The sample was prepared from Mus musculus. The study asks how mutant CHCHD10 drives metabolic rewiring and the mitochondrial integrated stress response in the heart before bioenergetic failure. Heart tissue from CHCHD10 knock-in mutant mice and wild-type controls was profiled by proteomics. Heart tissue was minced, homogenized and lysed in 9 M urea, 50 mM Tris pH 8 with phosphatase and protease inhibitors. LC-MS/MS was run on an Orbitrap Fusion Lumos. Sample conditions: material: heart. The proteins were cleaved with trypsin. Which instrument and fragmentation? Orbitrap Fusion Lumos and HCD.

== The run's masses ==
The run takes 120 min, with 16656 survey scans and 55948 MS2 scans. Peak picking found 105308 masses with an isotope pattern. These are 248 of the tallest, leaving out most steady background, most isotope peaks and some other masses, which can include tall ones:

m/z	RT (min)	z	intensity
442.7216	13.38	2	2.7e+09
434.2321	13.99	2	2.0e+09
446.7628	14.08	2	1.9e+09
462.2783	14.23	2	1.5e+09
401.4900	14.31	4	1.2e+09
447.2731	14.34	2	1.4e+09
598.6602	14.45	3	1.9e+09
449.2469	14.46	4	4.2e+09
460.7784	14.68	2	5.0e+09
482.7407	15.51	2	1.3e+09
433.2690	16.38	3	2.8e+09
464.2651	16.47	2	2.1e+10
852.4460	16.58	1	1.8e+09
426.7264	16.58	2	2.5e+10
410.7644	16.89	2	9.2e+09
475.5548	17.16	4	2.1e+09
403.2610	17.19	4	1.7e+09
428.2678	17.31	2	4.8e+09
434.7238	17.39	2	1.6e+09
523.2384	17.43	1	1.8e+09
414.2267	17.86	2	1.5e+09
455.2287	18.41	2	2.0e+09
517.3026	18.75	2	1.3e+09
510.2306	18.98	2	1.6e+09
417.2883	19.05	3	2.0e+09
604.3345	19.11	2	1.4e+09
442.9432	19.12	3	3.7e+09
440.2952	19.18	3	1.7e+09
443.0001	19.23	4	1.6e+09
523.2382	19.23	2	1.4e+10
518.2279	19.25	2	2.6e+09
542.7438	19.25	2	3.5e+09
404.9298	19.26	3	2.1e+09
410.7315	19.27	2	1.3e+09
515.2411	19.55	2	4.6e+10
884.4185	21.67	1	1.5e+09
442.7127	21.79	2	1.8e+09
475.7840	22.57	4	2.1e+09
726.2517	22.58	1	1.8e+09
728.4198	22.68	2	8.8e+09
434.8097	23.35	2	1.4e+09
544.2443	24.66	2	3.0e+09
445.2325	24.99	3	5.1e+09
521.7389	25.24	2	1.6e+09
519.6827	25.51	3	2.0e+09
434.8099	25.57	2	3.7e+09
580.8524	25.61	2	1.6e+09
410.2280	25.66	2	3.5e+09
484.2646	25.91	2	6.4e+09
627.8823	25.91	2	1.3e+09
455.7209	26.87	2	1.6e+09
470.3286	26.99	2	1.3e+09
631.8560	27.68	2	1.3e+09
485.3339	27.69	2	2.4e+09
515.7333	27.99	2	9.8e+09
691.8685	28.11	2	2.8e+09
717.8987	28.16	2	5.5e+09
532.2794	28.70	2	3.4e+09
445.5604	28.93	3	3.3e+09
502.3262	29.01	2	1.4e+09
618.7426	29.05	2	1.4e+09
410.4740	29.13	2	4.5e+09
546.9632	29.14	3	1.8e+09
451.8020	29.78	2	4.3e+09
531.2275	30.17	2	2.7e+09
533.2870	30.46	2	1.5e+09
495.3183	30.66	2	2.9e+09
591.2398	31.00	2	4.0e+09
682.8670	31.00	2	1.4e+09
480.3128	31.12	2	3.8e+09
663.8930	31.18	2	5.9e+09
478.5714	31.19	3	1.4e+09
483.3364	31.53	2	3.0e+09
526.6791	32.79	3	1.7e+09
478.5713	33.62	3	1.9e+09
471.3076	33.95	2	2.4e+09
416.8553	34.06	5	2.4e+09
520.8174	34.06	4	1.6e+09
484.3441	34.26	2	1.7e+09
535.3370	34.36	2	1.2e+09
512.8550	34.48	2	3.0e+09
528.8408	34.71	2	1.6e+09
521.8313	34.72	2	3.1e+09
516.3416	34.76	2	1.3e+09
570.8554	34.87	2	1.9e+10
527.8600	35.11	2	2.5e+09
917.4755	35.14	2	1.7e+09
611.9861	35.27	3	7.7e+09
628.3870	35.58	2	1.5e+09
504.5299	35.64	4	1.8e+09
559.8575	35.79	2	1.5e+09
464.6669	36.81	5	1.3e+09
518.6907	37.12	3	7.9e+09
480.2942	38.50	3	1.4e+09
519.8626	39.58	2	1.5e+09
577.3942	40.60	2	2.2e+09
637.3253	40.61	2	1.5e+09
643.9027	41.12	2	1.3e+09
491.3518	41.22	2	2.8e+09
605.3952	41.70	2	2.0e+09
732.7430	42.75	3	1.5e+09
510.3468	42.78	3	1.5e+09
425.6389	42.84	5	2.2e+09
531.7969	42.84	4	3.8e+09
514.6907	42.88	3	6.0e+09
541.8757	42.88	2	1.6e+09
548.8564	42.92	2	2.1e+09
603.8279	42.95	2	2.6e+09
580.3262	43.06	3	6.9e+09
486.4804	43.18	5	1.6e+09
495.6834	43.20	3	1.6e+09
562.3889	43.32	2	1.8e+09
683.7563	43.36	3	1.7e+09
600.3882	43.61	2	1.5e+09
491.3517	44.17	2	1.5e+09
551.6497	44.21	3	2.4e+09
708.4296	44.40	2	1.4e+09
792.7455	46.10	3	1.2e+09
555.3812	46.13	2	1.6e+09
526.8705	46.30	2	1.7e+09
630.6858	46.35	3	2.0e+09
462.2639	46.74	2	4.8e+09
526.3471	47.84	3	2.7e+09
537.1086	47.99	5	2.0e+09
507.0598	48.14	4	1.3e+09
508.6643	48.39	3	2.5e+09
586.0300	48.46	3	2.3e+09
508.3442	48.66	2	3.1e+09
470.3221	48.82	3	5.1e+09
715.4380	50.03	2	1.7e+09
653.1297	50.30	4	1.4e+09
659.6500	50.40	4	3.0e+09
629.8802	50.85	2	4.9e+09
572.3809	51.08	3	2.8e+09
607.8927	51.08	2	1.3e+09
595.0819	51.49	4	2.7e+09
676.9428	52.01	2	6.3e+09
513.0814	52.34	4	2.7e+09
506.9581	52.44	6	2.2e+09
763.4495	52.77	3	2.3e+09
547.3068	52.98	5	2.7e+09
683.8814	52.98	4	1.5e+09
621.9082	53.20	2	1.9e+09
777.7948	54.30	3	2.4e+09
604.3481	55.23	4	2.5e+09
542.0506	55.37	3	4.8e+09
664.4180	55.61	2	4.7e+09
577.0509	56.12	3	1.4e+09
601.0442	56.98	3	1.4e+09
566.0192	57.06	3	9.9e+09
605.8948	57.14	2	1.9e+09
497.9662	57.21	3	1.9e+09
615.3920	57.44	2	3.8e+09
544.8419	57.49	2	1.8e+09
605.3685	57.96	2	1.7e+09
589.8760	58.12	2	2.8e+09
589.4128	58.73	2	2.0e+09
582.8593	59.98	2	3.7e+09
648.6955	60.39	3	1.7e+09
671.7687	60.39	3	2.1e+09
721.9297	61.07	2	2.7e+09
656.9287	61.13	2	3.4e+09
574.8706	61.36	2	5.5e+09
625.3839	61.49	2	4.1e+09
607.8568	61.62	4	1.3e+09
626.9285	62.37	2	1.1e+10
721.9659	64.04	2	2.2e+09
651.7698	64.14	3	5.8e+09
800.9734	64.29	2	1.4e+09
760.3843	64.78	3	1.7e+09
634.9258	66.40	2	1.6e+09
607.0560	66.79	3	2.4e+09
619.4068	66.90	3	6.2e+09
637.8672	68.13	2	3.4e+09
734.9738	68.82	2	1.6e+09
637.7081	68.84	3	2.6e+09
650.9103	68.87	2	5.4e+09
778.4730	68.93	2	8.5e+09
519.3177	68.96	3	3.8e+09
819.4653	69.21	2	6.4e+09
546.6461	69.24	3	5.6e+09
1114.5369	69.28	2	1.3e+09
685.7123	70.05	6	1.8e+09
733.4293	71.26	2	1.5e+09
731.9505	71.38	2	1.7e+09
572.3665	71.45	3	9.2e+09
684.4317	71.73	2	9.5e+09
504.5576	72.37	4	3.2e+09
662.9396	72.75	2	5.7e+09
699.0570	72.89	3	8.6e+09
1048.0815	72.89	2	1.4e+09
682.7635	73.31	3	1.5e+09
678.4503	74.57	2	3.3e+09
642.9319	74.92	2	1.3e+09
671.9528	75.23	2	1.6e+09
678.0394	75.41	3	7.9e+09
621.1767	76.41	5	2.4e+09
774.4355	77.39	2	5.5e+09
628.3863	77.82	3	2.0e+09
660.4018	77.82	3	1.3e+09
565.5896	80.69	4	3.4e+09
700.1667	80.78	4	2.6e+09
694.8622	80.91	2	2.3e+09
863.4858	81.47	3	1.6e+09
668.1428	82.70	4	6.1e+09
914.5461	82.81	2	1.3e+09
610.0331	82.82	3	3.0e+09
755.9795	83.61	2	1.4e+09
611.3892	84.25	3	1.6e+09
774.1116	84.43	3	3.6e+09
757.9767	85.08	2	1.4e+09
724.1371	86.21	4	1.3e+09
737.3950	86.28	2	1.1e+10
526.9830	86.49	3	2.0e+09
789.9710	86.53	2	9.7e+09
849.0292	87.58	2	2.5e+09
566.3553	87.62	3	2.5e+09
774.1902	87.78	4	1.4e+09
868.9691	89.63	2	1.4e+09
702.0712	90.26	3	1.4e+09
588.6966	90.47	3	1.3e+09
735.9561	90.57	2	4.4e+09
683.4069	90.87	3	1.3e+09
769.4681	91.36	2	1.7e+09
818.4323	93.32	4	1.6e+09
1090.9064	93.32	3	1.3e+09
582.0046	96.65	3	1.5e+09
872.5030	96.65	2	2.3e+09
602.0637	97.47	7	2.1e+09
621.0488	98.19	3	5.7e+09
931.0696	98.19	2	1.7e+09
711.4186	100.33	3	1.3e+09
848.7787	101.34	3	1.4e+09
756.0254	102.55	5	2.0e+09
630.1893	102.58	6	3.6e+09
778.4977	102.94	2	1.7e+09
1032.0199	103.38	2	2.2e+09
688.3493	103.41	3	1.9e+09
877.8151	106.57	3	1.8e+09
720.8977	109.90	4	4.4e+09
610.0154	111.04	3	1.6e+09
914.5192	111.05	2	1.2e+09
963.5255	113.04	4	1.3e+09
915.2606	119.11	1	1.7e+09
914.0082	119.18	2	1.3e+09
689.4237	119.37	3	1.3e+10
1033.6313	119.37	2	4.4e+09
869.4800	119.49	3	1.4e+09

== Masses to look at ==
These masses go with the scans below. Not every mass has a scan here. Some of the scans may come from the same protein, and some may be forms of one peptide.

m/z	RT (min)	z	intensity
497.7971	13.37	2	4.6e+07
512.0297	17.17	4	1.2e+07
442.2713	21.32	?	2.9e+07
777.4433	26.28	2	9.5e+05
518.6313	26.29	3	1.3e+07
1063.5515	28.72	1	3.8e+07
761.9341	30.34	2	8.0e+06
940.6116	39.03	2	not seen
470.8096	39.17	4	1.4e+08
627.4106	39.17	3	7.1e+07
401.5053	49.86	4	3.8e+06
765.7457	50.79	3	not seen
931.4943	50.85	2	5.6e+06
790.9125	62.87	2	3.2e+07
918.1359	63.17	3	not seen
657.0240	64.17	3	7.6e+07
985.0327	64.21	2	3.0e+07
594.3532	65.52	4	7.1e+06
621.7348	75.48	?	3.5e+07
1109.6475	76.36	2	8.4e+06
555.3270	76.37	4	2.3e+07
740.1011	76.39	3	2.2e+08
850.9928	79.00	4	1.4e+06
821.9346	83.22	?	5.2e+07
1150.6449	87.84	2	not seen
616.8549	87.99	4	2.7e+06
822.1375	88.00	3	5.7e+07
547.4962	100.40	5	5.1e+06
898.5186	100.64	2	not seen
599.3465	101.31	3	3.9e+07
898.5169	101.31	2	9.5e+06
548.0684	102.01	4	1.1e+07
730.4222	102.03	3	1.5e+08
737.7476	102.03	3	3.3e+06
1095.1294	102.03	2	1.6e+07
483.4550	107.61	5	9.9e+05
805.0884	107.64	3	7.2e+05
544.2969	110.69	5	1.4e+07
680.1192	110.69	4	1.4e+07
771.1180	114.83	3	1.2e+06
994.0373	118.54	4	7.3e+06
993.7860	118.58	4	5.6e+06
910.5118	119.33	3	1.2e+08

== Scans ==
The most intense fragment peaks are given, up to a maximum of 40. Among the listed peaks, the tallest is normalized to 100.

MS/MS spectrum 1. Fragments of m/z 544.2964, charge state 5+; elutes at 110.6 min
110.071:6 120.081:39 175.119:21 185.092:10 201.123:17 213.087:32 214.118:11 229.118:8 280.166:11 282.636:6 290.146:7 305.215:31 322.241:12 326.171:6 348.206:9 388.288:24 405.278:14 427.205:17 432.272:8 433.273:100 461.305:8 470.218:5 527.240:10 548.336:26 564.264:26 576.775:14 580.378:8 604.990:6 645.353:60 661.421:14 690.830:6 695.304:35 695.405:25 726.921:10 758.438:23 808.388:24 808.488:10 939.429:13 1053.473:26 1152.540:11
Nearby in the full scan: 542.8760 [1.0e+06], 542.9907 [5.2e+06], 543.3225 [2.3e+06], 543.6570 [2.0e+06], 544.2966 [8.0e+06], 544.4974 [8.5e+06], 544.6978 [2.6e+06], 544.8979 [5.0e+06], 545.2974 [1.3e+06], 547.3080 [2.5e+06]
Sequences that fit:
  [TMTpro]-QPDLFK[TMTpro]DIVNMLMHHDR: confident
Identified fragments:
433.273 → b1
645.353 → b3
120.081 → imm. F
695.304 → y5
213.087 → PD internal
305.215 → intact tag
1053.473 → y8
564.264 → y4
548.336 → K[TMTpro]D internal
695.405 → FK[TMTpro]D internal
808.388 → y6
758.438 → b4
175.119 → y1
427.205 → y3
201.123 → DL-CO internal
405.278 → a1
576.775 → y9++
661.421 → K[TMTpro]DI internal
939.429 → y7
214.118 → VN internal
1152.540 → y9
527.240 → y8++
808.488 → DLFK[TMTpro] internal
185.092 → PD-CO internal
726.921 → b7++
229.118 → DL internal
580.378 → FK[TMTpro] internal
290.146 → y2
282.636 → y4++
690.830 → y11++
326.171 → PDL internal
604.990 → y12+++
110.071 → imm. H
470.218 → y7++

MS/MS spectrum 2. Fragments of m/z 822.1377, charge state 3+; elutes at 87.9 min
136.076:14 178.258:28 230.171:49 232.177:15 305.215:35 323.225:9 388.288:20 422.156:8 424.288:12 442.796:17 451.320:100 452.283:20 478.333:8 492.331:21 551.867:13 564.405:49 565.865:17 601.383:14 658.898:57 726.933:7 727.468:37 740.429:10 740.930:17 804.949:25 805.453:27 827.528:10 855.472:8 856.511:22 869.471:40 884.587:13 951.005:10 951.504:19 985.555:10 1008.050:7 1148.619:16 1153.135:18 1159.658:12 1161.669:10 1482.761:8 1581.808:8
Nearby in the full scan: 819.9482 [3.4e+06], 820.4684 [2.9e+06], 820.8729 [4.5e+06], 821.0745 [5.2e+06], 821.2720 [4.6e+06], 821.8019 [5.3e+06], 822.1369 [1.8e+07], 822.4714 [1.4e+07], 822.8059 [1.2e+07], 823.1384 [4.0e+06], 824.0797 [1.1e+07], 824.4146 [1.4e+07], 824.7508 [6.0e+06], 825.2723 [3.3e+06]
Sequences that fit:
  [TMTpro]-FK[TMTpro]VFADYEEYIK[TMTpro]: confident
Identified fragments:
451.320 → y1
658.898 → b6++
564.405 → y2
869.471 → b9++
727.468 → y3
305.215 → intact tag
805.453 → b8++ 13C
804.949 → b8++
856.511 → y4
492.331 → b3++
452.283 → b1
951.504 → b10++ 13C
740.930 → b7++ 13C
565.865 → b4++
442.796 → b2++
1148.619 → y6
601.383 → b5++
136.076 → imm. Y
884.587 → b2
424.288 → a1
740.429 → b7++
951.005 → b10++
985.555 → y5
422.156 → YEE internal

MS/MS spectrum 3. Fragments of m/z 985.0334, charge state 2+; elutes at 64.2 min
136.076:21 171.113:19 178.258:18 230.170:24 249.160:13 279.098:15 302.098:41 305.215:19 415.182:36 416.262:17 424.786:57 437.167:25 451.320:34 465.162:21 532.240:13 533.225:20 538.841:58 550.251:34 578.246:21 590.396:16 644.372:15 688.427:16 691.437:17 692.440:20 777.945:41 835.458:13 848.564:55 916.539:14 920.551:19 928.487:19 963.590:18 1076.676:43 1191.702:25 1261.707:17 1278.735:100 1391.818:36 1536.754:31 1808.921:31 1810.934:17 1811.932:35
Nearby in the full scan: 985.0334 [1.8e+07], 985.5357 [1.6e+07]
Sequences that fit:
  IGEDYISDLDQLRK[TMTpro]: confident
Identified fragments:
1278.735 → y8
848.564 → y4
1076.676 → y6
302.098 → GED internal
777.945 → y10++
415.182 → b4
1391.818 → y9
451.320 → y1
550.251 → a5
1191.702 → y7
465.162 → GEDY internal
578.246 → b5
136.076 → imm. Y
928.487 → y13++
305.215 → intact tag
171.113 → b2
963.590 → y5
1261.707 → y8-NH3
590.396 → y2-NH3
279.098 → DY internal
835.458 → y11++

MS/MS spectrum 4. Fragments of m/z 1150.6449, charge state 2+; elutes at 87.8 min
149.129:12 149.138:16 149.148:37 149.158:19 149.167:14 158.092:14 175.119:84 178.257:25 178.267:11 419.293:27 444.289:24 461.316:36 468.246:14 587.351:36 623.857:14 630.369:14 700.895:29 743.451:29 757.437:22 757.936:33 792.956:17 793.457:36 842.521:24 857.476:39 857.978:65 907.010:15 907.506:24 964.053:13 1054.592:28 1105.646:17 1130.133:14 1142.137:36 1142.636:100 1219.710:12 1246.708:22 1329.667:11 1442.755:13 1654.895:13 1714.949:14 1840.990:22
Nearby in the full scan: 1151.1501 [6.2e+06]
Sequences that fit:
  [TMTpro]-RWLVLC[Carbamidomethyl]NPGLAEVIAER: confident
Identified fragments:
175.119 → y1
857.978 → b12++ 13C
857.476 → b12++
461.316 → b1
1142.137 → prec-NH3++
587.351 → y5
757.936 → b10++ 13C
700.895 → b9++
743.451 → b3-NH3
1054.592 → y10
842.521 → b4-NH3
907.506 → b13++ 13C
1246.708 → b7
757.437 → b10++
792.956 → b11++
907.010 → b13++
158.092 → y1-NH3
468.246 → PGLAE internal
630.369 → b2-NH3

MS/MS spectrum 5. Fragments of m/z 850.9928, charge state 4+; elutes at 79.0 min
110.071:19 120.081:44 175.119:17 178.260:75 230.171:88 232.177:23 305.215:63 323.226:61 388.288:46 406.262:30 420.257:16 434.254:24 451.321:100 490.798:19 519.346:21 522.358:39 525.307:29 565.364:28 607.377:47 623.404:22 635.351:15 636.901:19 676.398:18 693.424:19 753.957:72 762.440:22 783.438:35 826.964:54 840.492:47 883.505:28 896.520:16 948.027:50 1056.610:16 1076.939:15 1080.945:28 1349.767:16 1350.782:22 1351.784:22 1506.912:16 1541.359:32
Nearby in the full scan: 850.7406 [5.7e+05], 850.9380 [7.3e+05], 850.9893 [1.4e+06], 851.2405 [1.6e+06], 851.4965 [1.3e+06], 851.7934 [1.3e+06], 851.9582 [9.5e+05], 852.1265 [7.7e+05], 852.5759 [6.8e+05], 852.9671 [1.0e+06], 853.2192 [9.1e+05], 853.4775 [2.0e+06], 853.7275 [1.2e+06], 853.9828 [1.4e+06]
Sequences that fit:
  [TMTpro]-TIFK[TMTpro]DFYELEPHK[TMTpro]FQNK[TMTpro]: confident
Identified fragments:
451.321 → y1
753.957 → y7++
305.215 → intact tag
826.964 → b8++
948.027 → b10++
840.492 → y4
607.377 → b5++
120.081 → imm. F
406.262 → b1
883.505 → b9++
565.364 → y2
762.440 → b7++
519.346 → b2
110.071 → imm. H
693.424 → y3
636.901 → y5++
676.398 → y3-NH3
1506.912 → y7

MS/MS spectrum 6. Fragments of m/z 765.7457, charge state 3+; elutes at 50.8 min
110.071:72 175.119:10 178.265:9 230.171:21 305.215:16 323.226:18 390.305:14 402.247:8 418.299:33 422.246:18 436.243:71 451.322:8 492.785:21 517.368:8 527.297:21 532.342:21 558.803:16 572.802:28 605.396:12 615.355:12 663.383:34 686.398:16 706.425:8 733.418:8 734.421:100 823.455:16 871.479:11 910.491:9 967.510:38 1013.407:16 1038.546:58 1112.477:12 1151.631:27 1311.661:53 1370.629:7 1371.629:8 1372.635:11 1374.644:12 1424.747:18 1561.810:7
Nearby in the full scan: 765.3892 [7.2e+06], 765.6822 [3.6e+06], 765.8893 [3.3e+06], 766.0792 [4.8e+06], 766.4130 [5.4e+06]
Sequences that fit:
  [TMTpro]-INMAHLC[Carbamidomethyl]IAGSHAVNGVAR: confident
Identified fragments:
734.421 → b4
110.071 → imm. H
436.243 → b5++
1038.546 → y11
1311.661 → y13
967.510 → y10
663.383 → b3
418.299 → b1
572.802 → b7++
1151.631 → y12
532.342 → b2
492.785 → b6++
1424.747 → y14
305.215 → intact tag
823.455 → y8
686.398 → y7
390.305 → a1
615.355 → y6
871.479 → b5
175.119 → y1
910.491 → y9
706.425 → a4
402.247 → y4
1561.810 → y15

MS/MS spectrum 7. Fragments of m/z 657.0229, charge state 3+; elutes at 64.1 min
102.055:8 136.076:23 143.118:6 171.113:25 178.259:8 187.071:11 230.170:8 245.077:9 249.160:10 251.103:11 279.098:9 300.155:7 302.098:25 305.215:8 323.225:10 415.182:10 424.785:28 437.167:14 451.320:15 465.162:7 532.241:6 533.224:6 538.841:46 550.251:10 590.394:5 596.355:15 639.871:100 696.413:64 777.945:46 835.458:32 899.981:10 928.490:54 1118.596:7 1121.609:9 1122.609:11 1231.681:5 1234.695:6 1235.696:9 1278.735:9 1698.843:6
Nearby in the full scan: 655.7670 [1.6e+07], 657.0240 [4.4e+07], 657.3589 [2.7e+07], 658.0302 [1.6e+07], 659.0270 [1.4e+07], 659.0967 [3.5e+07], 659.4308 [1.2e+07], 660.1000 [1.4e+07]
The same neutral mass as scan 3, in a different charge state and at about the same time. Recurring here: that scan's b2, b4, y1, y8, y10++, y11++ and y13++.
Sequences that fit:
  IGEDYISDLDQLRK[TMTpro]: confident
Identified fragments:
639.871 → y8++
696.413 → y9++
928.490 → y13++
538.841 → y6++
777.945 → y10++
835.458 → y11++
424.785 → y4++
171.113 → b2
302.098 → GED internal
136.076 → imm. Y
596.355 → y7++
451.320 → y1
187.071 → GE internal
251.103 → DY-CO internal
415.182 → b4
899.981 → y12++
1278.735 → y8
245.077 → ED internal
279.098 → DY internal
102.055 → imm. E
305.215 → intact tag
465.162 → GEDY internal
300.155 → b3
143.118 → a2
590.394 → y2-NH3

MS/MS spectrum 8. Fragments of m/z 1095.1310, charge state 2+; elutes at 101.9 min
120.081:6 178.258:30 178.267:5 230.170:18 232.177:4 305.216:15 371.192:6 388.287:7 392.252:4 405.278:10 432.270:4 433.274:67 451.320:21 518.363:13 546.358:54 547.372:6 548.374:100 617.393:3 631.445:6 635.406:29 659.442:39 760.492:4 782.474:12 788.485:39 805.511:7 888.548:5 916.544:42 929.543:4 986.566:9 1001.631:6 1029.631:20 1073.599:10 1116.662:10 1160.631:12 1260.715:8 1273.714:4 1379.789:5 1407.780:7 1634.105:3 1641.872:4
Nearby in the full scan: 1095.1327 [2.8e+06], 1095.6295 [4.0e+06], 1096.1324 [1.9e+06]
Sequences that fit:
  [TMTpro]-QIIEQLSSGFFSPK[TMTpro]: confident
Identified fragments:
548.374 → y2
433.274 → b1
546.358 → b2
916.544 → b5
659.442 → b3
788.485 → b4
635.406 → y3
451.320 → y1
1029.631 → b6
305.216 → intact tag
518.363 → a2
782.474 → y4
1160.631 → y8
405.278 → a1
1116.662 → b7
1073.599 → y7
986.566 → y6
1260.715 → b9
1407.780 → b10
631.445 → a3
371.192 → IEQ internal
120.081 → imm. F
1001.631 → a6
888.548 → a5
1379.789 → a10
929.543 → y5
760.492 → a4
1273.714 → y9
1641.872 → b12
617.393 → y3-H2O

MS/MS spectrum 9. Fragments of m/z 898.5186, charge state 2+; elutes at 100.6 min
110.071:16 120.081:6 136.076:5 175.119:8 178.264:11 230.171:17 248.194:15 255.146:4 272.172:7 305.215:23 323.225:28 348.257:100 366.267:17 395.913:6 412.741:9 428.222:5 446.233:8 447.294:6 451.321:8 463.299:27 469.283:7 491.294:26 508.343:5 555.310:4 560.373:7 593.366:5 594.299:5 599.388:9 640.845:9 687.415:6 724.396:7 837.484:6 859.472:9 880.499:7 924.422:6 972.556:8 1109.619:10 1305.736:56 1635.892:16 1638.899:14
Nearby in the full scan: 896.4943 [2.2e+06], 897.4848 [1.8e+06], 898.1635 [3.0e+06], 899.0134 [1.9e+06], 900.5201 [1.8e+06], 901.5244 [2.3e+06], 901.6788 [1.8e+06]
Sequences that fit:
  [TMTpro]-WPVHLMETLLPR: confident
Identified fragments:
1305.736 → y11
463.299 → a1
491.294 → b1
305.215 → intact tag
110.071 → imm. H
1109.619 → y9
640.845 → b8-H2O++
599.388 → y5
859.472 → y7
175.119 → y1
972.556 → y8
272.172 → y2
687.415 → b3
255.146 → y2-NH3
555.310 → y9++

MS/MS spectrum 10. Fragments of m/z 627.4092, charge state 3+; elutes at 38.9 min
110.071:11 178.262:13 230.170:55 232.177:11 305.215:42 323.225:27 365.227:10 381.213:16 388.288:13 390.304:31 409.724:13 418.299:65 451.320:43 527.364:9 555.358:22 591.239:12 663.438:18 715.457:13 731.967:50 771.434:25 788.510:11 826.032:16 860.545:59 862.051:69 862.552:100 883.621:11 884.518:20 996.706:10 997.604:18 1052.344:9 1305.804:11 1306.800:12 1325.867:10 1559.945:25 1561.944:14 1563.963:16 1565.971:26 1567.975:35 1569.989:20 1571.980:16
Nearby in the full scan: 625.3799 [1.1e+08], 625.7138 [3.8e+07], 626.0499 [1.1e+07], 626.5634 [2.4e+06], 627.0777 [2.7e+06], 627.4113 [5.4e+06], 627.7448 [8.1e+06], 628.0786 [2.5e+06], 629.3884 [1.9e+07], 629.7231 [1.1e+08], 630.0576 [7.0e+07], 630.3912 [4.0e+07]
Sequences that fit:
  [TMTpro]-IHSEILK[TMTpro]K[TMTpro]: confident
Identified fragments:
418.299 → b1
731.967 → y7++
451.320 → y1
305.215 → intact tag
390.304 → a1
771.434 → b4
555.358 → b2
884.518 → b5
997.604 → b6
663.438 → y6++
715.457 → b7++
110.071 → imm. H
883.621 → y2
996.706 → y3
1325.867 → y6
527.364 → a2

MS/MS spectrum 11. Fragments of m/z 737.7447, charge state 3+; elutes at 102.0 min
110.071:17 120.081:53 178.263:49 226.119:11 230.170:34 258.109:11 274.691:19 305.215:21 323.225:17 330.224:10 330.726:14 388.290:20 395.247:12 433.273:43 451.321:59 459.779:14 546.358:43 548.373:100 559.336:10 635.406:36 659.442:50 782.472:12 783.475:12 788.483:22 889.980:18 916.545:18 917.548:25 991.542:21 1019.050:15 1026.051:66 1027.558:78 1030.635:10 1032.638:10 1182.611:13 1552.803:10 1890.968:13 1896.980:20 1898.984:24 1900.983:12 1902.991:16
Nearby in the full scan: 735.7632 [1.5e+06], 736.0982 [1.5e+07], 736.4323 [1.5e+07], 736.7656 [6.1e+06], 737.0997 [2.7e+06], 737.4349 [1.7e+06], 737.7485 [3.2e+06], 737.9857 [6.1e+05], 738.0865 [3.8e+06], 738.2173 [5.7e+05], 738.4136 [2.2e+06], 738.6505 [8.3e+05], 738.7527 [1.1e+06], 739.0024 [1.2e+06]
Sequences that fit: no peptide assigned

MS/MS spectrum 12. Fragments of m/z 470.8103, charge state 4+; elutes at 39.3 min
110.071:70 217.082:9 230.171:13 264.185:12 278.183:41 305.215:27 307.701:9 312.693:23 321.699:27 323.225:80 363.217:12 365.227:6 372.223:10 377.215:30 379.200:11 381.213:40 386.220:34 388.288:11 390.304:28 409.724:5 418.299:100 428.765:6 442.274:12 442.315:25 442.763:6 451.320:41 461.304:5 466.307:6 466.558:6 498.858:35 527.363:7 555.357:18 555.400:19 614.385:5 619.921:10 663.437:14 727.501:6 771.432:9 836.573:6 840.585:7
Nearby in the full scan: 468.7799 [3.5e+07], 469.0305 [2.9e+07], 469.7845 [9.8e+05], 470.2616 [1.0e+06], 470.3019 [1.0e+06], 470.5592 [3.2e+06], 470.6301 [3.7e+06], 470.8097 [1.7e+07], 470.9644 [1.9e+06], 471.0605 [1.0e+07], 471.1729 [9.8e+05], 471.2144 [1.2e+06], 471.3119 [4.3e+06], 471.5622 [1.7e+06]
The same neutral mass as scan 10, in a different charge state and at about the same time. The peaks in common include scan 10's b1, b2, b4, y1 and y6++.
Sequences that fit:
  [TMTpro]-IHSEILK[TMTpro]K[TMTpro]: confident
Identified fragments:
418.299 → b1
110.071 → imm. H
278.183 → b2++
451.320 → y1
498.858 → y3++
386.220 → b4++
377.215 → b4-H2O++
390.304 → a1
321.699 → b3++
305.215 → intact tag
442.315 → y2++
312.693 → b3-H2O++
555.400 → y4++
555.357 → b2
663.437 → y6++
619.921 → y5++
771.432 → b4
217.082 → SE internal
527.363 → a2
442.763 → b5++
466.558 → prec-NH3++++
466.307 → prec-H2O++++

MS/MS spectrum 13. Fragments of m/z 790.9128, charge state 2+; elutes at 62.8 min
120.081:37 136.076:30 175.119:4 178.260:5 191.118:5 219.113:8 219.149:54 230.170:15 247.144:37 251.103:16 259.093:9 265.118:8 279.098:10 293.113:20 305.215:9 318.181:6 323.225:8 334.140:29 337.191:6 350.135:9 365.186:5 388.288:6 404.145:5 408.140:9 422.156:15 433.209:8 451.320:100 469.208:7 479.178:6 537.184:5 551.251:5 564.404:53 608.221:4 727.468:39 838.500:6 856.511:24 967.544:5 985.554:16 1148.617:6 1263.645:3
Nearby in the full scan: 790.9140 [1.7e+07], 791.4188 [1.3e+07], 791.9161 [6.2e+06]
Compared with scan 2, this peptide measures about 883.58 Da lighter. The peaks in common include that scan's y1, y2, y3, y4, y5 and y6.
Sequences that fit:
  VFADYEEYIK[TMTpro]: confident
Identified fragments:
451.320 → y1
219.149 → a2
564.404 → y2
727.468 → y3
120.081 → imm. F
247.144 → b2
136.076 → imm. Y
334.140 → FAD internal
856.511 → y4
293.113 → YE internal
251.103 → DY-CO internal
985.554 → y5
422.156 → YEE internal
279.098 → DY internal
408.140 → DYE internal
350.135 → ADY internal
305.215 → intact tag
259.093 → EE internal
433.209 → b4
265.118 → YE-CO internal
219.113 → FA internal
838.500 → y4-H2O
1148.617 → y6
318.181 → b3
479.178 → ADYE internal
537.184 → DYEE internal
404.145 → YEE-H2O internal
967.544 → y5-H2O
191.118 → FA-CO internal
1263.645 → y7

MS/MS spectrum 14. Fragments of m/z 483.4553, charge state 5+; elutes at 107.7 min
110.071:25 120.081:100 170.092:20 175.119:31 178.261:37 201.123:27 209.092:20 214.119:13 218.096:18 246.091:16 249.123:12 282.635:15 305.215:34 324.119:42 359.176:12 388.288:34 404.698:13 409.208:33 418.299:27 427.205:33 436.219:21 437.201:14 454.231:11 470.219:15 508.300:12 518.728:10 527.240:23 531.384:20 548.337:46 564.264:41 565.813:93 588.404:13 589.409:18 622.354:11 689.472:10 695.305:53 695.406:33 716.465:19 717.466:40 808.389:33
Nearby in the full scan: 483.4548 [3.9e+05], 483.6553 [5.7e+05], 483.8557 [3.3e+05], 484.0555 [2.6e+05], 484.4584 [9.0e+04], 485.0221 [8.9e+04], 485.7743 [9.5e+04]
Compared with scan 1, this peptide measures about 304.21 Da lighter. The peaks in common include that scan's y1, y3, y4, y4++, y5, y6, y7++ and y8++. Shifted by that mass: that scan's b4 to 454.231.
Sequences that fit:
  QPDLFK[TMTpro]DIVNMLMHHDR: confident
Identified fragments:
120.081 → imm. F
565.813 → b7-H2O++
695.305 → y5
548.337 → K[TMTpro]D internal
324.119 → b3-NH3
564.264 → y4
305.215 → intact tag
808.389 → y6
427.205 → y3
695.406 → FK[TMTpro]D internal
175.119 → y1
110.071 → imm. H
527.240 → y8++
436.219 → b4-H2O
209.092 → b2-NH3
218.096 → NM-CO internal
246.091 → NM internal
282.635 → y4++
470.219 → y7++
437.201 → b4-NH3
214.119 → VN internal
404.698 → y6++
359.176 → NML internal
508.300 → b6-H2O++
622.354 → b8-H2O++
454.231 → b4
518.728 → y8-NH3++

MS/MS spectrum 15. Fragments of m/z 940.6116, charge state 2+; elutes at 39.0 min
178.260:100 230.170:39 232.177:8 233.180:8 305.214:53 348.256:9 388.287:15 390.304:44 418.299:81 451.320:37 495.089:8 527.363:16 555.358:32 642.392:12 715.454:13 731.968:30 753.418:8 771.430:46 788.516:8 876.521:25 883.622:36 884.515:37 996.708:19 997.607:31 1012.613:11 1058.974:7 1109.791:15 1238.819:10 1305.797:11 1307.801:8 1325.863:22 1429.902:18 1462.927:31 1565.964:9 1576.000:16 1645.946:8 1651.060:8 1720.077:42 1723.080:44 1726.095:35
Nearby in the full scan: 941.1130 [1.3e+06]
Same neutral mass as scan 10, at another charge and at about the same time. Recurring here: that scan's b5, b6, b7++, y1, y2, y3, y6 and y7++.
Sequences that fit:
  [TMTpro]-IHSEILK[TMTpro]K[TMTpro]: confident
Identified fragments:
418.299 → b1
305.214 → intact tag
771.430 → b4
390.304 → a1
884.515 → b5
451.320 → y1
883.622 → y2
555.358 → b2
997.607 → b6
1462.927 → y7
731.968 → y7++
1325.863 → y6
996.708 → y3
1429.902 → b7
527.363 → a2
1109.791 → y4
715.454 → b7++
642.392 → b3
788.516 → EILK[TMTpro] internal
753.418 → b4-H2O

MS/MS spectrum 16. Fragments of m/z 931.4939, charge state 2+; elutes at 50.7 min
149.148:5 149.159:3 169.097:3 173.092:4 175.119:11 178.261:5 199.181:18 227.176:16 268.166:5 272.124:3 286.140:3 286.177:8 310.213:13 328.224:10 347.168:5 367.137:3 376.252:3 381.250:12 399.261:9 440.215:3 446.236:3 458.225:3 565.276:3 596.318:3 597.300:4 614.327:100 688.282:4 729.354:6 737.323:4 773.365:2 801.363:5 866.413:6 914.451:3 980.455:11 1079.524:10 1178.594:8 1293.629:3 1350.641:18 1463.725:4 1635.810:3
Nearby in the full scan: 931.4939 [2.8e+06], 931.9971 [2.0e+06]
Sequences that fit:
  LITAIGDVVNHDPAVGDR: confident
Identified fragments:
614.327 → y6
199.181 → a2
1350.641 → y13
227.176 → b2
310.213 → b3-H2O
381.250 → b4-H2O
175.119 → y1
980.455 → y9
328.224 → b3
1079.524 → y10
399.261 → b4
1178.594 → y11
286.177 → ITA internal
729.354 → y7
866.413 → y8
268.166 → PAV internal
347.168 → y3
1463.725 → y14
173.092 → TA internal
597.300 → y6-NH3
440.215 → PAVGD internal
286.140 → IGD internal
1293.629 → y12
367.137 → NHD internal
1635.810 → y16
596.318 → y6-H2O
169.097 → PA internal
446.236 → y4
272.124 → GDV internal

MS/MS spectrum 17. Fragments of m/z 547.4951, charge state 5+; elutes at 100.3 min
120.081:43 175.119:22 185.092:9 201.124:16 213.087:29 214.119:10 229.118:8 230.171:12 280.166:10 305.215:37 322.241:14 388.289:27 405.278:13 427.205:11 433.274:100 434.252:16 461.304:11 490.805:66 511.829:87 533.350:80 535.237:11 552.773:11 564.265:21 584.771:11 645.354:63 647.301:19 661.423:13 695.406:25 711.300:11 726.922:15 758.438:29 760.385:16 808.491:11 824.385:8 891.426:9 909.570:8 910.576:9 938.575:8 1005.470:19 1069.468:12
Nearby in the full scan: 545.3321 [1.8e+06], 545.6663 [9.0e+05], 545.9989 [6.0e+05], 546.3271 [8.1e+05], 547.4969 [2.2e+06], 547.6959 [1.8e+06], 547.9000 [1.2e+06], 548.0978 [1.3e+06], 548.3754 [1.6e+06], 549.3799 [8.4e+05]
Compared with scan 1, the neutral mass is about 15.99 Da heavier. Shared peaks include scan 1's b1, b3, b4, b7++, y1, y3 and y4. Shifted by that mass, divided by the ion's charge: that scan's y5 to 711.300, y6 to 824.385, y8 to 1069.468, y8++ to 535.237, y9++ to 584.771.
Sequences that fit:
  [TMTpro]-QPDLFK[TMTpro]DIVNMLM[Oxidation]HHDR: confident
Identified fragments:
433.274 → b1
645.354 → b3
120.081 → imm. F
305.215 → intact tag
758.438 → b4
695.406 → FK[TMTpro]D internal
175.119 → y1
564.265 → y4
647.301 → y5-CH4SO
1005.470 → y8-CH4SO
760.385 → y6-CH4SO
726.922 → b7++
405.278 → a1
661.423 → K[TMTpro]DI internal
1069.468 → y8
427.205 → y3
584.771 → y9++
552.773 → y9-CH4SO++
535.237 → y8++
711.300 → y5
808.491 → DLFK[TMTpro] internal
891.426 → y7-CH4SO
824.385 → y6

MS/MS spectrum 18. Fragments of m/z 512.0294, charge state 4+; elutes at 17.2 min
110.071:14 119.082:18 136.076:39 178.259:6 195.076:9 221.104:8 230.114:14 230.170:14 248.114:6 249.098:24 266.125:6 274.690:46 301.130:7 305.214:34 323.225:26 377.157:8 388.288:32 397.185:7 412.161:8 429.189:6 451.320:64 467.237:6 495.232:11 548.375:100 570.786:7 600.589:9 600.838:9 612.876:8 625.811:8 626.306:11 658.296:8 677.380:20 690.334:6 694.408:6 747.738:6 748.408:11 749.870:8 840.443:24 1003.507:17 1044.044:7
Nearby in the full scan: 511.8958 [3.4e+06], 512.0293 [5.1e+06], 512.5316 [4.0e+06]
Sequences that fit:
  TQQHYYEK[TMTpro]DPK[TMTpro]: confident
Identified fragments:
548.375 → y2
451.320 → y1
274.690 → y2++
136.076 → imm. Y
305.214 → intact tag
840.443 → YEK[TMTpro]D internal
677.380 → EK[TMTpro]D internal
110.071 → imm. H
230.114 → b2
495.232 → b4
658.296 → b5
612.876 → y5++
301.130 → HY internal
429.189 → QHY internal
266.125 → QH internal
467.237 → a4
694.408 → y6++

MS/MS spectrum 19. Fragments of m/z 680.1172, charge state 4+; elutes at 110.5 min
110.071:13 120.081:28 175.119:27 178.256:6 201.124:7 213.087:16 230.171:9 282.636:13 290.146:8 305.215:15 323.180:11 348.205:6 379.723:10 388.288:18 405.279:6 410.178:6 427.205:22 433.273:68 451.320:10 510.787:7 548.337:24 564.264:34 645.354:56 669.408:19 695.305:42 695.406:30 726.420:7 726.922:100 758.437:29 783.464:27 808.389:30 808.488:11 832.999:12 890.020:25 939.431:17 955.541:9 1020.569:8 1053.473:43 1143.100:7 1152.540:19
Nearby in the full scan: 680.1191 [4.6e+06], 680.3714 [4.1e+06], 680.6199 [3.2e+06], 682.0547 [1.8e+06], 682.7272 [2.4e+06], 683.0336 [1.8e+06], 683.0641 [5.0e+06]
Same neutral mass as scan 1, at another charge and at about the same time. Shared peaks include scan 1's y3, y4, y4++, y5, y6, y7, y8 and y9.
Sequences that fit:
  [TMTpro]-QPDLFK[TMTpro]DIVNMLMHHDR: confident
Identified fragments:
726.922 → b7++
433.273 → b1
645.354 → b3
1053.473 → y8
695.305 → y5
564.264 → y4
695.406 → FK[TMTpro]D internal
808.389 → y6
758.437 → b4
120.081 → imm. F
783.464 → b8++
175.119 → y1
890.020 → b10++
548.337 → K[TMTpro]D internal
427.205 → y3
669.408 → b6++
1152.540 → y9
939.431 → y7
213.087 → PD internal
305.215 → intact tag
110.071 → imm. H
282.636 → y4++
832.999 → b9++
808.488 → DLFK[TMTpro] internal
955.541 → b11++
290.146 → y2
1020.569 → PDLFK[TMTpro]D internal
1143.100 → y16++
405.279 → a1
410.178 → y3-NH3

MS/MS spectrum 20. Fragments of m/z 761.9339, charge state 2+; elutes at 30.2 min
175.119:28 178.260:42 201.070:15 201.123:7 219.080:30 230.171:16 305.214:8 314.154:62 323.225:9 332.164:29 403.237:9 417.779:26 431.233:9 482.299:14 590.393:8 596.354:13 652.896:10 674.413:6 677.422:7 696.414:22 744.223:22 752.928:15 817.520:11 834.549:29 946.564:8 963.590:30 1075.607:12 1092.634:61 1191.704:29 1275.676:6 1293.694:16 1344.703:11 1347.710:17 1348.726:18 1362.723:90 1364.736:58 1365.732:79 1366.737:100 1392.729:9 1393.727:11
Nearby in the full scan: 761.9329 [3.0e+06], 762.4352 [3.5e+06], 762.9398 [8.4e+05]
Sequences that fit:
  MSLVEEGAVK[TMTpro]R: confident
Identified fragments:
314.154 → b3-H2O
1092.634 → y7
963.590 → y6
219.080 → b2
834.549 → y5
332.164 → b3
1191.704 → y8
175.119 → y1
417.779 → y5++
696.414 → y10++
201.070 → b2-H2O
752.928 → prec-H2O++
482.299 → y6++
596.354 → y8++
1075.607 → y7-NH3
817.520 → y5-NH3
652.896 → y9++
403.237 → a4
431.233 → b4
305.214 → intact tag
946.564 → y6-NH3
590.393 → y2-NH3
201.123 → SL internal

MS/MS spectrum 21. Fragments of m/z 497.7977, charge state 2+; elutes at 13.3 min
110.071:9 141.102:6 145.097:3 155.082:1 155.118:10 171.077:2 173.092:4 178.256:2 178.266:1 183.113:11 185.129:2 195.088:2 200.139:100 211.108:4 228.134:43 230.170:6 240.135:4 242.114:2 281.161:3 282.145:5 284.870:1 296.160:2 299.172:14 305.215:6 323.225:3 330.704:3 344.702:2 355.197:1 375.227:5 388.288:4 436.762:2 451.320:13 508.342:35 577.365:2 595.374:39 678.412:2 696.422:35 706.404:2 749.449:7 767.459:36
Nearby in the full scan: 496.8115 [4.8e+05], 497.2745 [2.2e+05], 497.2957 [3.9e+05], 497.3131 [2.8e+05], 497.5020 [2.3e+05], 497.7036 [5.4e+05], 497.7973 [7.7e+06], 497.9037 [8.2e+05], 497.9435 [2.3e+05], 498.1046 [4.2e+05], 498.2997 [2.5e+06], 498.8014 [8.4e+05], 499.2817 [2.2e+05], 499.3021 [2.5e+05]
Sequences that fit:
  NIATSGK[TMTpro]: confident
Identified fragments:
200.139 → a2
228.134 → b2
595.374 → y3
767.459 → y5
696.422 → y4
508.342 → y2
299.172 → b3
451.320 → y1
749.449 → y5-H2O
305.215 → intact tag
282.145 → b3-NH3
375.227 → y5-H2O++
211.108 → b2-NH3
173.092 → AT internal
281.161 → b3-H2O
145.097 → AT-CO internal
678.412 → y4-H2O
577.365 → y3-H2O
185.129 → IA internal
155.082 → AT-H2O internal

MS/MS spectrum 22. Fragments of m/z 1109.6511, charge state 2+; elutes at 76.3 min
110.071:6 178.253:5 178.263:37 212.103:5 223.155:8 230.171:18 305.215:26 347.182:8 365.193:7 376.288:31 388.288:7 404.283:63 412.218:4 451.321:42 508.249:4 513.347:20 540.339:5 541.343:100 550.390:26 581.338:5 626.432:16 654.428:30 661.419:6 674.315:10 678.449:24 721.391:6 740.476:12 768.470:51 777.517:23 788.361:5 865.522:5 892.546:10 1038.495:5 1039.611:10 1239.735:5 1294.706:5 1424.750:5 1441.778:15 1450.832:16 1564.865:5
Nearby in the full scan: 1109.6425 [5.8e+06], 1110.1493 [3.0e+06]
Sequences that fit:
  [TMTpro]-VHINPNSLFDVQVK[TMTpro]: confident
Identified fragments:
541.343 → b2
404.283 → b1
768.470 → b4
451.321 → y1
376.288 → a1
654.428 → b3
550.390 → y2
305.215 → intact tag
678.449 → y3
777.517 → y4
513.347 → a2
1450.832 → y10
626.432 → a3
1441.778 → b10
740.476 → a4
1039.611 → y6
674.315 → PNSLFD internal
892.546 → y5
365.193 → HIN internal
110.071 → imm. H
721.391 → b10++
661.419 → y3-NH3
1564.865 → y11
1424.750 → b10-NH3
865.522 → b5
212.103 → NP internal
581.338 → b8-H2O++
1239.735 → y8
412.218 → PNSL internal

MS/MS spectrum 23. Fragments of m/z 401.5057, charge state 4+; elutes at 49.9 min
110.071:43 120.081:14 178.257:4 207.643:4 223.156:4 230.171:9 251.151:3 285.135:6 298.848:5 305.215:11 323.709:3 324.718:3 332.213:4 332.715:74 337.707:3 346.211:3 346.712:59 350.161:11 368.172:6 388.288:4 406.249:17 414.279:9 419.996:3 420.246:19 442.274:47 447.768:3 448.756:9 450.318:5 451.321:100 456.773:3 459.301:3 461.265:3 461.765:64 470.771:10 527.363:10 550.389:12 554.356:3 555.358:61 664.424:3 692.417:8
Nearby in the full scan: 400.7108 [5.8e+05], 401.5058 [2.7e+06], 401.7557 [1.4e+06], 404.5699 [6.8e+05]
Sequences that fit:
  [TMTpro]-HLHFTLVK[TMTpro]: confident
Identified fragments:
451.321 → y1
461.765 → b5-H2O++
555.358 → b2
346.712 → b3++
442.274 → b1
110.071 → imm. H
420.246 → b4++
120.081 → imm. F
550.389 → y2
305.215 → intact tag
470.771 → b5++
527.363 → a2
414.279 → a1
692.417 → b3
285.135 → HF internal
223.156 → LH-CO internal
664.424 → a3
251.151 → LH internal
337.707 → b3-H2O++

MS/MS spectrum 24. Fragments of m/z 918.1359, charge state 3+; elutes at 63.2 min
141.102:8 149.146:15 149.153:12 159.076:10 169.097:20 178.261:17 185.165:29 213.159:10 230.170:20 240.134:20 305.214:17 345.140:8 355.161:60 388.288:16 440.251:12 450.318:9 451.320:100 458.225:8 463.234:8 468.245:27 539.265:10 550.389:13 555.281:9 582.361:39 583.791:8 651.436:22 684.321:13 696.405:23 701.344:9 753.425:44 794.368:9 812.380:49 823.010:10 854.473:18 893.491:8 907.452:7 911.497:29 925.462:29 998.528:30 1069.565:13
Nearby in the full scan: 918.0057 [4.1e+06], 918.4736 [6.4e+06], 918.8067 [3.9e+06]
Sequences that fit:
  VIPAADLSEQISTAGTEASGTGNMK[TMTpro]: fairly confident
Identified fragments:
451.320 → y1
355.161 → PAAD internal
753.425 → y4
582.361 → y2
998.528 → y7
185.165 → a2
911.497 → y6
468.245 → PAADL internal
696.405 → y3
169.097 → PA internal
240.134 → PAA internal
854.473 → y5
305.214 → intact tag
1069.565 → y8
213.159 → b2
159.076 → GT internal
555.281 → PAADLS internal
893.491 → y6-H2O
345.140 → SEQ internal
141.102 → PA-CO internal
458.225 → LSEQ internal

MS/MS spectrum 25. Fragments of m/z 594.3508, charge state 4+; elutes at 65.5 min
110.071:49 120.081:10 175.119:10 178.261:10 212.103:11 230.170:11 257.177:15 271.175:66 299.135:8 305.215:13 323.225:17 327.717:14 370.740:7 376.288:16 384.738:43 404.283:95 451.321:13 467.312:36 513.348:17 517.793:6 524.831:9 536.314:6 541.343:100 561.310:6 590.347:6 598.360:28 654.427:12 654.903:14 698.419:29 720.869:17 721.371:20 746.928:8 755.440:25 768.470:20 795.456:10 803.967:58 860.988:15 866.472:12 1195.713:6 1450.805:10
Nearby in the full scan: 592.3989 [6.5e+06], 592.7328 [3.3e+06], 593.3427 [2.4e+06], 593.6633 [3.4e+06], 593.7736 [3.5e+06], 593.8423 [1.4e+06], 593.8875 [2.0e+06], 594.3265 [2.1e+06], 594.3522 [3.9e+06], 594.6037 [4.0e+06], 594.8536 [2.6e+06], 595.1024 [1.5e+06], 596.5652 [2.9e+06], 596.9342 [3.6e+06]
Compared with scan 22, the neutral mass is about 156.09 Da heavier. The peaks in common include scan 22's b1, b2, b3 and b4. Shifted by that mass: that scan's y6 to 1195.713 (y7 here).
Sequences that fit:
  [TMTpro]-VHINPNSLFDVQVK[TMTpro]R: confident
Identified fragments:
541.343 → b2
404.283 → b1
271.175 → b2++
803.967 → y11++
110.071 → imm. H
384.738 → b4++
467.312 → y5++
698.419 → y9++
598.360 → y7++
755.440 → y10++
768.470 → b4
513.348 → a2
376.288 → a1
860.988 → y12++
654.903 → y8++
327.717 → b3++
305.215 → intact tag
654.427 → b3
212.103 → NP internal
175.119 → y1
120.081 → imm. F
795.456 → y11-NH3++
524.831 → y6++
299.135 → PNS internal
746.928 → y10-NH3++
1195.713 → y7
536.314 → y11+++
590.347 → b8++

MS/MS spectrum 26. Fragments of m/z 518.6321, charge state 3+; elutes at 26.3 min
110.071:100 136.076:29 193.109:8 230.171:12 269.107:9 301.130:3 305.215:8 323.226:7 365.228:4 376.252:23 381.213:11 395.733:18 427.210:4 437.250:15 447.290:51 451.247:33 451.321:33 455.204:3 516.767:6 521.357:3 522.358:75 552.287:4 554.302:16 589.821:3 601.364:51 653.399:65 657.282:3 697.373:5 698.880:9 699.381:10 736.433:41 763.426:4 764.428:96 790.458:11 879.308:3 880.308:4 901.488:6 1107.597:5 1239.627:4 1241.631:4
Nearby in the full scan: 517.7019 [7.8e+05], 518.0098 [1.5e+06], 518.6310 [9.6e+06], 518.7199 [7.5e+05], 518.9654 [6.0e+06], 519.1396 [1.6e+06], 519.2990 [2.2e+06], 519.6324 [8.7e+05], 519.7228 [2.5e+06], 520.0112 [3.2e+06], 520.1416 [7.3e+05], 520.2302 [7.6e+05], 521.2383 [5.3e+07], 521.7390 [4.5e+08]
Sequences that fit:
  [TMTpro]-AAPGYHMAK[TMTpro]: confident
Identified fragments:
110.071 → imm. H
764.428 → b5
522.358 → y2
653.399 → y3
447.290 → b2
601.364 → b4
736.433 → a5
451.247 → b6++
451.321 → y1
136.076 → imm. Y
376.252 → b1
395.733 → y4++
554.302 → y7++
790.458 → y4
269.107 → HM internal
305.215 → intact tag
901.488 → b6
516.767 → b7++
1107.597 → y7
552.287 → b8++
455.204 → PGYH internal
589.821 → y8++
657.282 → PGYHMA internal
301.130 → YH internal

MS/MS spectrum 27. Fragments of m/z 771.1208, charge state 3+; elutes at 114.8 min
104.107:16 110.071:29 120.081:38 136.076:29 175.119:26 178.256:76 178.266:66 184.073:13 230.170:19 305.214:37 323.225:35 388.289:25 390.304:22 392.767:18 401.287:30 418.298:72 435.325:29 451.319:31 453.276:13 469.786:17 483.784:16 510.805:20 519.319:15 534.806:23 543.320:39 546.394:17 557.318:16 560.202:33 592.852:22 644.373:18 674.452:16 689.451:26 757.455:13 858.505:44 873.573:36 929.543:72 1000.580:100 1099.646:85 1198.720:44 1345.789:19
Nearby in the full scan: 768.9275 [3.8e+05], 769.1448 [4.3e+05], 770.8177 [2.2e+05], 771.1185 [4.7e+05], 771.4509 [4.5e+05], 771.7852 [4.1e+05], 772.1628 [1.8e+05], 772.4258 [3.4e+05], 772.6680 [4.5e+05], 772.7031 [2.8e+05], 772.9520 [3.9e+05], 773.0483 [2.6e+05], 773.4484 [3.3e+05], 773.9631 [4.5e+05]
Sequences that fit:
  LK[TMTpro]QEYFVVAATLQDIIR: confident
Identified fragments:
1000.580 → y9
1099.646 → y10
929.543 → y8
1198.720 → y11
858.505 → y7
120.081 → imm. F
305.214 → intact tag
401.287 → y3
136.076 → imm. Y
175.119 → y1
1345.789 → y12
644.373 → y5
546.394 → b2
674.452 → b3
557.318 → b6++
483.784 → b5++
757.455 → y6

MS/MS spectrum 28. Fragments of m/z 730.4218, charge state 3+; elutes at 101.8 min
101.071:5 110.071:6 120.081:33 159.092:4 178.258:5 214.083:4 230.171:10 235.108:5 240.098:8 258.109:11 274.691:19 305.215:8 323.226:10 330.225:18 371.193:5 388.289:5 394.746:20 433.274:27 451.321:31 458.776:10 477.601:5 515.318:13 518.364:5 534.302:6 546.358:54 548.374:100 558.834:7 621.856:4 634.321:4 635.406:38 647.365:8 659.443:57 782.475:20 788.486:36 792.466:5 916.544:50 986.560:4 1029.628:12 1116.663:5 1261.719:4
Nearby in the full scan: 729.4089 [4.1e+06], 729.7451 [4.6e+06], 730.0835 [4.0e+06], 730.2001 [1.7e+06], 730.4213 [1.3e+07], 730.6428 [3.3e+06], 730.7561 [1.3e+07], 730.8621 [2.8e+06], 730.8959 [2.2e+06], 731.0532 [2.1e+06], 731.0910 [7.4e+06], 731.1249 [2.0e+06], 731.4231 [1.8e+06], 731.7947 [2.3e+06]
Same neutral mass as scan 8, in a different charge state and at about the same time. The peaks in common include scan 8's b5, b6, b7, y1, y2, y3, y4 and y6.
Sequences that fit:
  [TMTpro]-QIIEQLSSGFFSPK[TMTpro]: confident
Identified fragments:
548.374 → y2
659.443 → b3
546.358 → b2
916.544 → b5
635.406 → y3
788.486 → b4
120.081 → imm. F
451.321 → y1
433.274 → b1
782.475 → y4
274.691 → y2++
1029.628 → b6
258.109 → EQ internal
240.098 → EQ-H2O internal
305.215 → intact tag
518.364 → a2
1116.663 → b7
101.071 → imm. Q
235.108 → FS internal
371.193 → IEQ internal
986.560 → y6

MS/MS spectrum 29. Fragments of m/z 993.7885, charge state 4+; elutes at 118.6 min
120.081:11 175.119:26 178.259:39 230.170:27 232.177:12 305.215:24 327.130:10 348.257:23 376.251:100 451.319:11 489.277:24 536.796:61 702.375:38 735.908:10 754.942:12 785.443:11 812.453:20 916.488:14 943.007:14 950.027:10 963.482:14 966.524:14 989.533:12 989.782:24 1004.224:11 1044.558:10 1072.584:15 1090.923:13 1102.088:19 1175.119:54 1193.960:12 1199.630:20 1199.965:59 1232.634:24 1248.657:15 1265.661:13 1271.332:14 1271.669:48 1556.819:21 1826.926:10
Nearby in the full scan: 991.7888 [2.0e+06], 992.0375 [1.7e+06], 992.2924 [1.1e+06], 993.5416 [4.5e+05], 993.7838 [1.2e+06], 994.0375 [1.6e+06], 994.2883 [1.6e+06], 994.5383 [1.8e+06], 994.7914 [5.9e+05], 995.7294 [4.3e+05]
Sequences that fit:
  [TMTpro]-APNDFNLK[TMTpro]DFNVGGYIQAVLDRNLAENISR: fairly confident
Identified fragments:
376.251 → b1
536.796 → y9++
1199.965 → b27+++
1175.119 → y21++
702.375 → b4
175.119 → y1
305.215 → intact tag
989.782 → prec-NH3++++ 13C
1232.634 → y22++
489.277 → y4
348.257 → a1
1199.630 → y29+++
812.453 → b9++
1072.584 → y9
916.488 → y8
963.482 → b6
966.524 → y17++
943.007 → b11++
1090.923 → y26+++
989.533 → prec-NH3++++
754.942 → b8++
120.081 → imm. F
735.908 → y13++
1044.558 → y19++
327.130 → PND internal

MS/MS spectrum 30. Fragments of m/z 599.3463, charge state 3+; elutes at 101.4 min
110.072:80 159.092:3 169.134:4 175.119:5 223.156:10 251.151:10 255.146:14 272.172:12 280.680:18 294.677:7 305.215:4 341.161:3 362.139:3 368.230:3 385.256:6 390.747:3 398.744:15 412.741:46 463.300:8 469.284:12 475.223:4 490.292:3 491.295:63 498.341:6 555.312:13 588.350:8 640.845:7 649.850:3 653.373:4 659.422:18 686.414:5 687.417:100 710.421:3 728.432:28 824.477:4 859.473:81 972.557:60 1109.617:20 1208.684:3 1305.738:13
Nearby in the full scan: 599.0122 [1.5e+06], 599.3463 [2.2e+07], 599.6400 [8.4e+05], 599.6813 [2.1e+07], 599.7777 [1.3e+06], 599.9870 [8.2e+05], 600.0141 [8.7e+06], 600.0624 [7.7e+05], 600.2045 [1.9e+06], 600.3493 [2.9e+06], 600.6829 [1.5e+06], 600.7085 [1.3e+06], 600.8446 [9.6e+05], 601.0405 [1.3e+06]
The same neutral mass as scan 9, at another charge. The peaks in common include scan 9's b3, y1, y2, y7, y8, y9, y9++ and y11.
Sequences that fit:
  [TMTpro]-WPVHLMETLLPR: confident
Identified fragments:
687.417 → b3
859.473 → y7
110.072 → imm. H
491.295 → b1
972.557 → y8
412.741 → b4++
728.432 → y6
1109.617 → y9
659.422 → a3
255.146 → y2-NH3
555.312 → y9++
1305.738 → y11
469.284 → b5++
272.172 → y2
251.151 → HL internal
223.156 → HL-CO internal
463.300 → a1
588.350 → b2
640.845 → b8-H2O++
498.341 → y4
385.256 → y3
175.119 → y1
824.477 → b4
305.215 → intact tag
653.373 → y11++
475.223 → LMET internal
1208.684 → y10
710.421 → y6-H2O
362.139 → MET internal
649.850 → b8++
159.092 → imm. W
368.230 → y3-NH3

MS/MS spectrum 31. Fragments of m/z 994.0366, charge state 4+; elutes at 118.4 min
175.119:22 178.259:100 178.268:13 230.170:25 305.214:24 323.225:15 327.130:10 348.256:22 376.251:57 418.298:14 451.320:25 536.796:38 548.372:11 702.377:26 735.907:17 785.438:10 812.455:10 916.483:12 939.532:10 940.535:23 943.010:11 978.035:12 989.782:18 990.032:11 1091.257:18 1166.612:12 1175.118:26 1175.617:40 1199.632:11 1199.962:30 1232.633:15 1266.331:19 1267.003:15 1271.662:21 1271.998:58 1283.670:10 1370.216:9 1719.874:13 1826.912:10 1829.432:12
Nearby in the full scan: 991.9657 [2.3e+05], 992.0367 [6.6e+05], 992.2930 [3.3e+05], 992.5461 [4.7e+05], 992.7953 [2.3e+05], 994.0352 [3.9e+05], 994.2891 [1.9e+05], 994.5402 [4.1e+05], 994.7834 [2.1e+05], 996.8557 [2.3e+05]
Sequences that fit:
  [TMTpro]-APNDFNLK[TMTpro]DFNVGGYIQAVLDRNLAENISR via the M+1 peak: fairly confident
Identified fragments:
376.251 → b1
1175.617 → y21++ 13C
536.796 → y9++
1199.962 → b27+++
702.377 → b4
1175.118 → y21++
305.214 → intact tag
348.256 → a1
175.119 → y1
735.907 → y13++
1232.633 → y22++
916.483 → y8
1166.612 → y21-NH3++
1199.632 → y29+++
943.010 → b11++
327.130 → PND internal
1283.670 → y11-NH3
812.455 → b9++

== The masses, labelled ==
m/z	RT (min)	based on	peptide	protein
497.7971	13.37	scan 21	NIATSGK[TMTpro]	Pygm
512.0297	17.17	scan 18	TQQHYYEK[TMTpro]DPK[TMTpro]	Pygm
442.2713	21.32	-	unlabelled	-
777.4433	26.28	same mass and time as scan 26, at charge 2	[TMTpro]-AAPGYHMAK[TMTpro]	Pygm (or a close relative)
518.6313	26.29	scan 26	[TMTpro]-AAPGYHMAK[TMTpro]	Pygm (or a close relative)
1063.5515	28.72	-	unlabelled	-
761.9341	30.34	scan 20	MSLVEEGAVK[TMTpro]R	Pygm
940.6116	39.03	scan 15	[TMTpro]-IHSEILK[TMTpro]K[TMTpro]	Pygm
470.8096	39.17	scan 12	[TMTpro]-IHSEILK[TMTpro]K[TMTpro]	Pygm
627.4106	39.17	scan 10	[TMTpro]-IHSEILK[TMTpro]K[TMTpro]	Pygm
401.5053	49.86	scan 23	[TMTpro]-HLHFTLVK[TMTpro]	Pygm (or a close relative)
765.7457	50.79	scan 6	[TMTpro]-INMAHLC[Carbamidomethyl]IAGSHAVNGVAR	Pygm
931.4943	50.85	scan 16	LITAIGDVVNHDPAVGDR	Pygm
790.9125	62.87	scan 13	VFADYEEYIK[TMTpro]	Pygm
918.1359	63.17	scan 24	VIPAADLSEQISTAGTEASGTGNMK[TMTpro]	Pygm
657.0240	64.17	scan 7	IGEDYISDLDQLRK[TMTpro]	Pygm
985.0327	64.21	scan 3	IGEDYISDLDQLRK[TMTpro]	Pygm
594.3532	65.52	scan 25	[TMTpro]-VHINPNSLFDVQVK[TMTpro]R	Pygm
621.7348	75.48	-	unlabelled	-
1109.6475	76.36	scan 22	[TMTpro]-VHINPNSLFDVQVK[TMTpro]	Pygm
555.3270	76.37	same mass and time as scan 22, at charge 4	[TMTpro]-VHINPNSLFDVQVK[TMTpro]	Pygm
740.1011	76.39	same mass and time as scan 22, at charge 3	[TMTpro]-VHINPNSLFDVQVK[TMTpro]	Pygm
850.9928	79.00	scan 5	[TMTpro]-TIFK[TMTpro]DFYELEPHK[TMTpro]FQNK[TMTpro]	Pygm
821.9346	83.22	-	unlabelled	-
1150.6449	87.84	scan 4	[TMTpro]-RWLVLC[Carbamidomethyl]NPGLAEVIAER	Pygm
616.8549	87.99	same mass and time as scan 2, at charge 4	[TMTpro]-FK[TMTpro]VFADYEEYIK[TMTpro]	Pygm
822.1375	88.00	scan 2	[TMTpro]-FK[TMTpro]VFADYEEYIK[TMTpro]	Pygm
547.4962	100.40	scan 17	[TMTpro]-QPDLFK[TMTpro]DIVNMLM[Oxidation]HHDR	Pygm
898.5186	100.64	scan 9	[TMTpro]-WPVHLMETLLPR	Pygm
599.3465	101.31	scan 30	[TMTpro]-WPVHLMETLLPR	Pygm
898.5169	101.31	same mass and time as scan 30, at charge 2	[TMTpro]-WPVHLMETLLPR	Pygm
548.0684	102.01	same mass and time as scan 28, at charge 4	[TMTpro]-QIIEQLSSGFFSPK[TMTpro]	Pygm
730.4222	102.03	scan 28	[TMTpro]-QIIEQLSSGFFSPK[TMTpro]	Pygm
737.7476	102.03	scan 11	unlabelled	-
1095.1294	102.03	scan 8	[TMTpro]-QIIEQLSSGFFSPK[TMTpro]	Pygm
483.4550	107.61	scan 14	QPDLFK[TMTpro]DIVNMLMHHDR	Pygm
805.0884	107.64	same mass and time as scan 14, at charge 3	QPDLFK[TMTpro]DIVNMLMHHDR	Pygm
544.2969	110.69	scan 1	[TMTpro]-QPDLFK[TMTpro]DIVNMLMHHDR	Pygm
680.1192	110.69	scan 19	[TMTpro]-QPDLFK[TMTpro]DIVNMLMHHDR	Pygm
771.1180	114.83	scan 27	LK[TMTpro]QEYFVVAATLQDIIR	Pygm (or a close relative)
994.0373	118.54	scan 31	[TMTpro]-APNDFNLK[TMTpro]DFNVGGYIQAVLDRNLAENISR via the M+1 peak	Pygm
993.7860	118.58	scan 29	[TMTpro]-APNDFNLK[TMTpro]DFNVGGYIQAVLDRNLAENISR	Pygm
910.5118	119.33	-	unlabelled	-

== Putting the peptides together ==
- Scans 1, 2, 3, 4, 5, 6, 7, 8, 9, 10, 12, 13, 14, 15, 16, 17, 18, 19, 20, 21, 22, 23, 24, 25, 26, 27, 28, 29, 30 and 31: 21 peptides of Glycogen phosphorylase, muscle form (Pygm, Q9WUB3). These scans cover residues 35-42, 71-81, 249-278, 294-310, 388-399, 429-483, 491-521, 556-570, 610-618, 623-640, 657-681, 741-783 and 805-811 of its 842 residues. 3 of the peptides could also come from a close relative.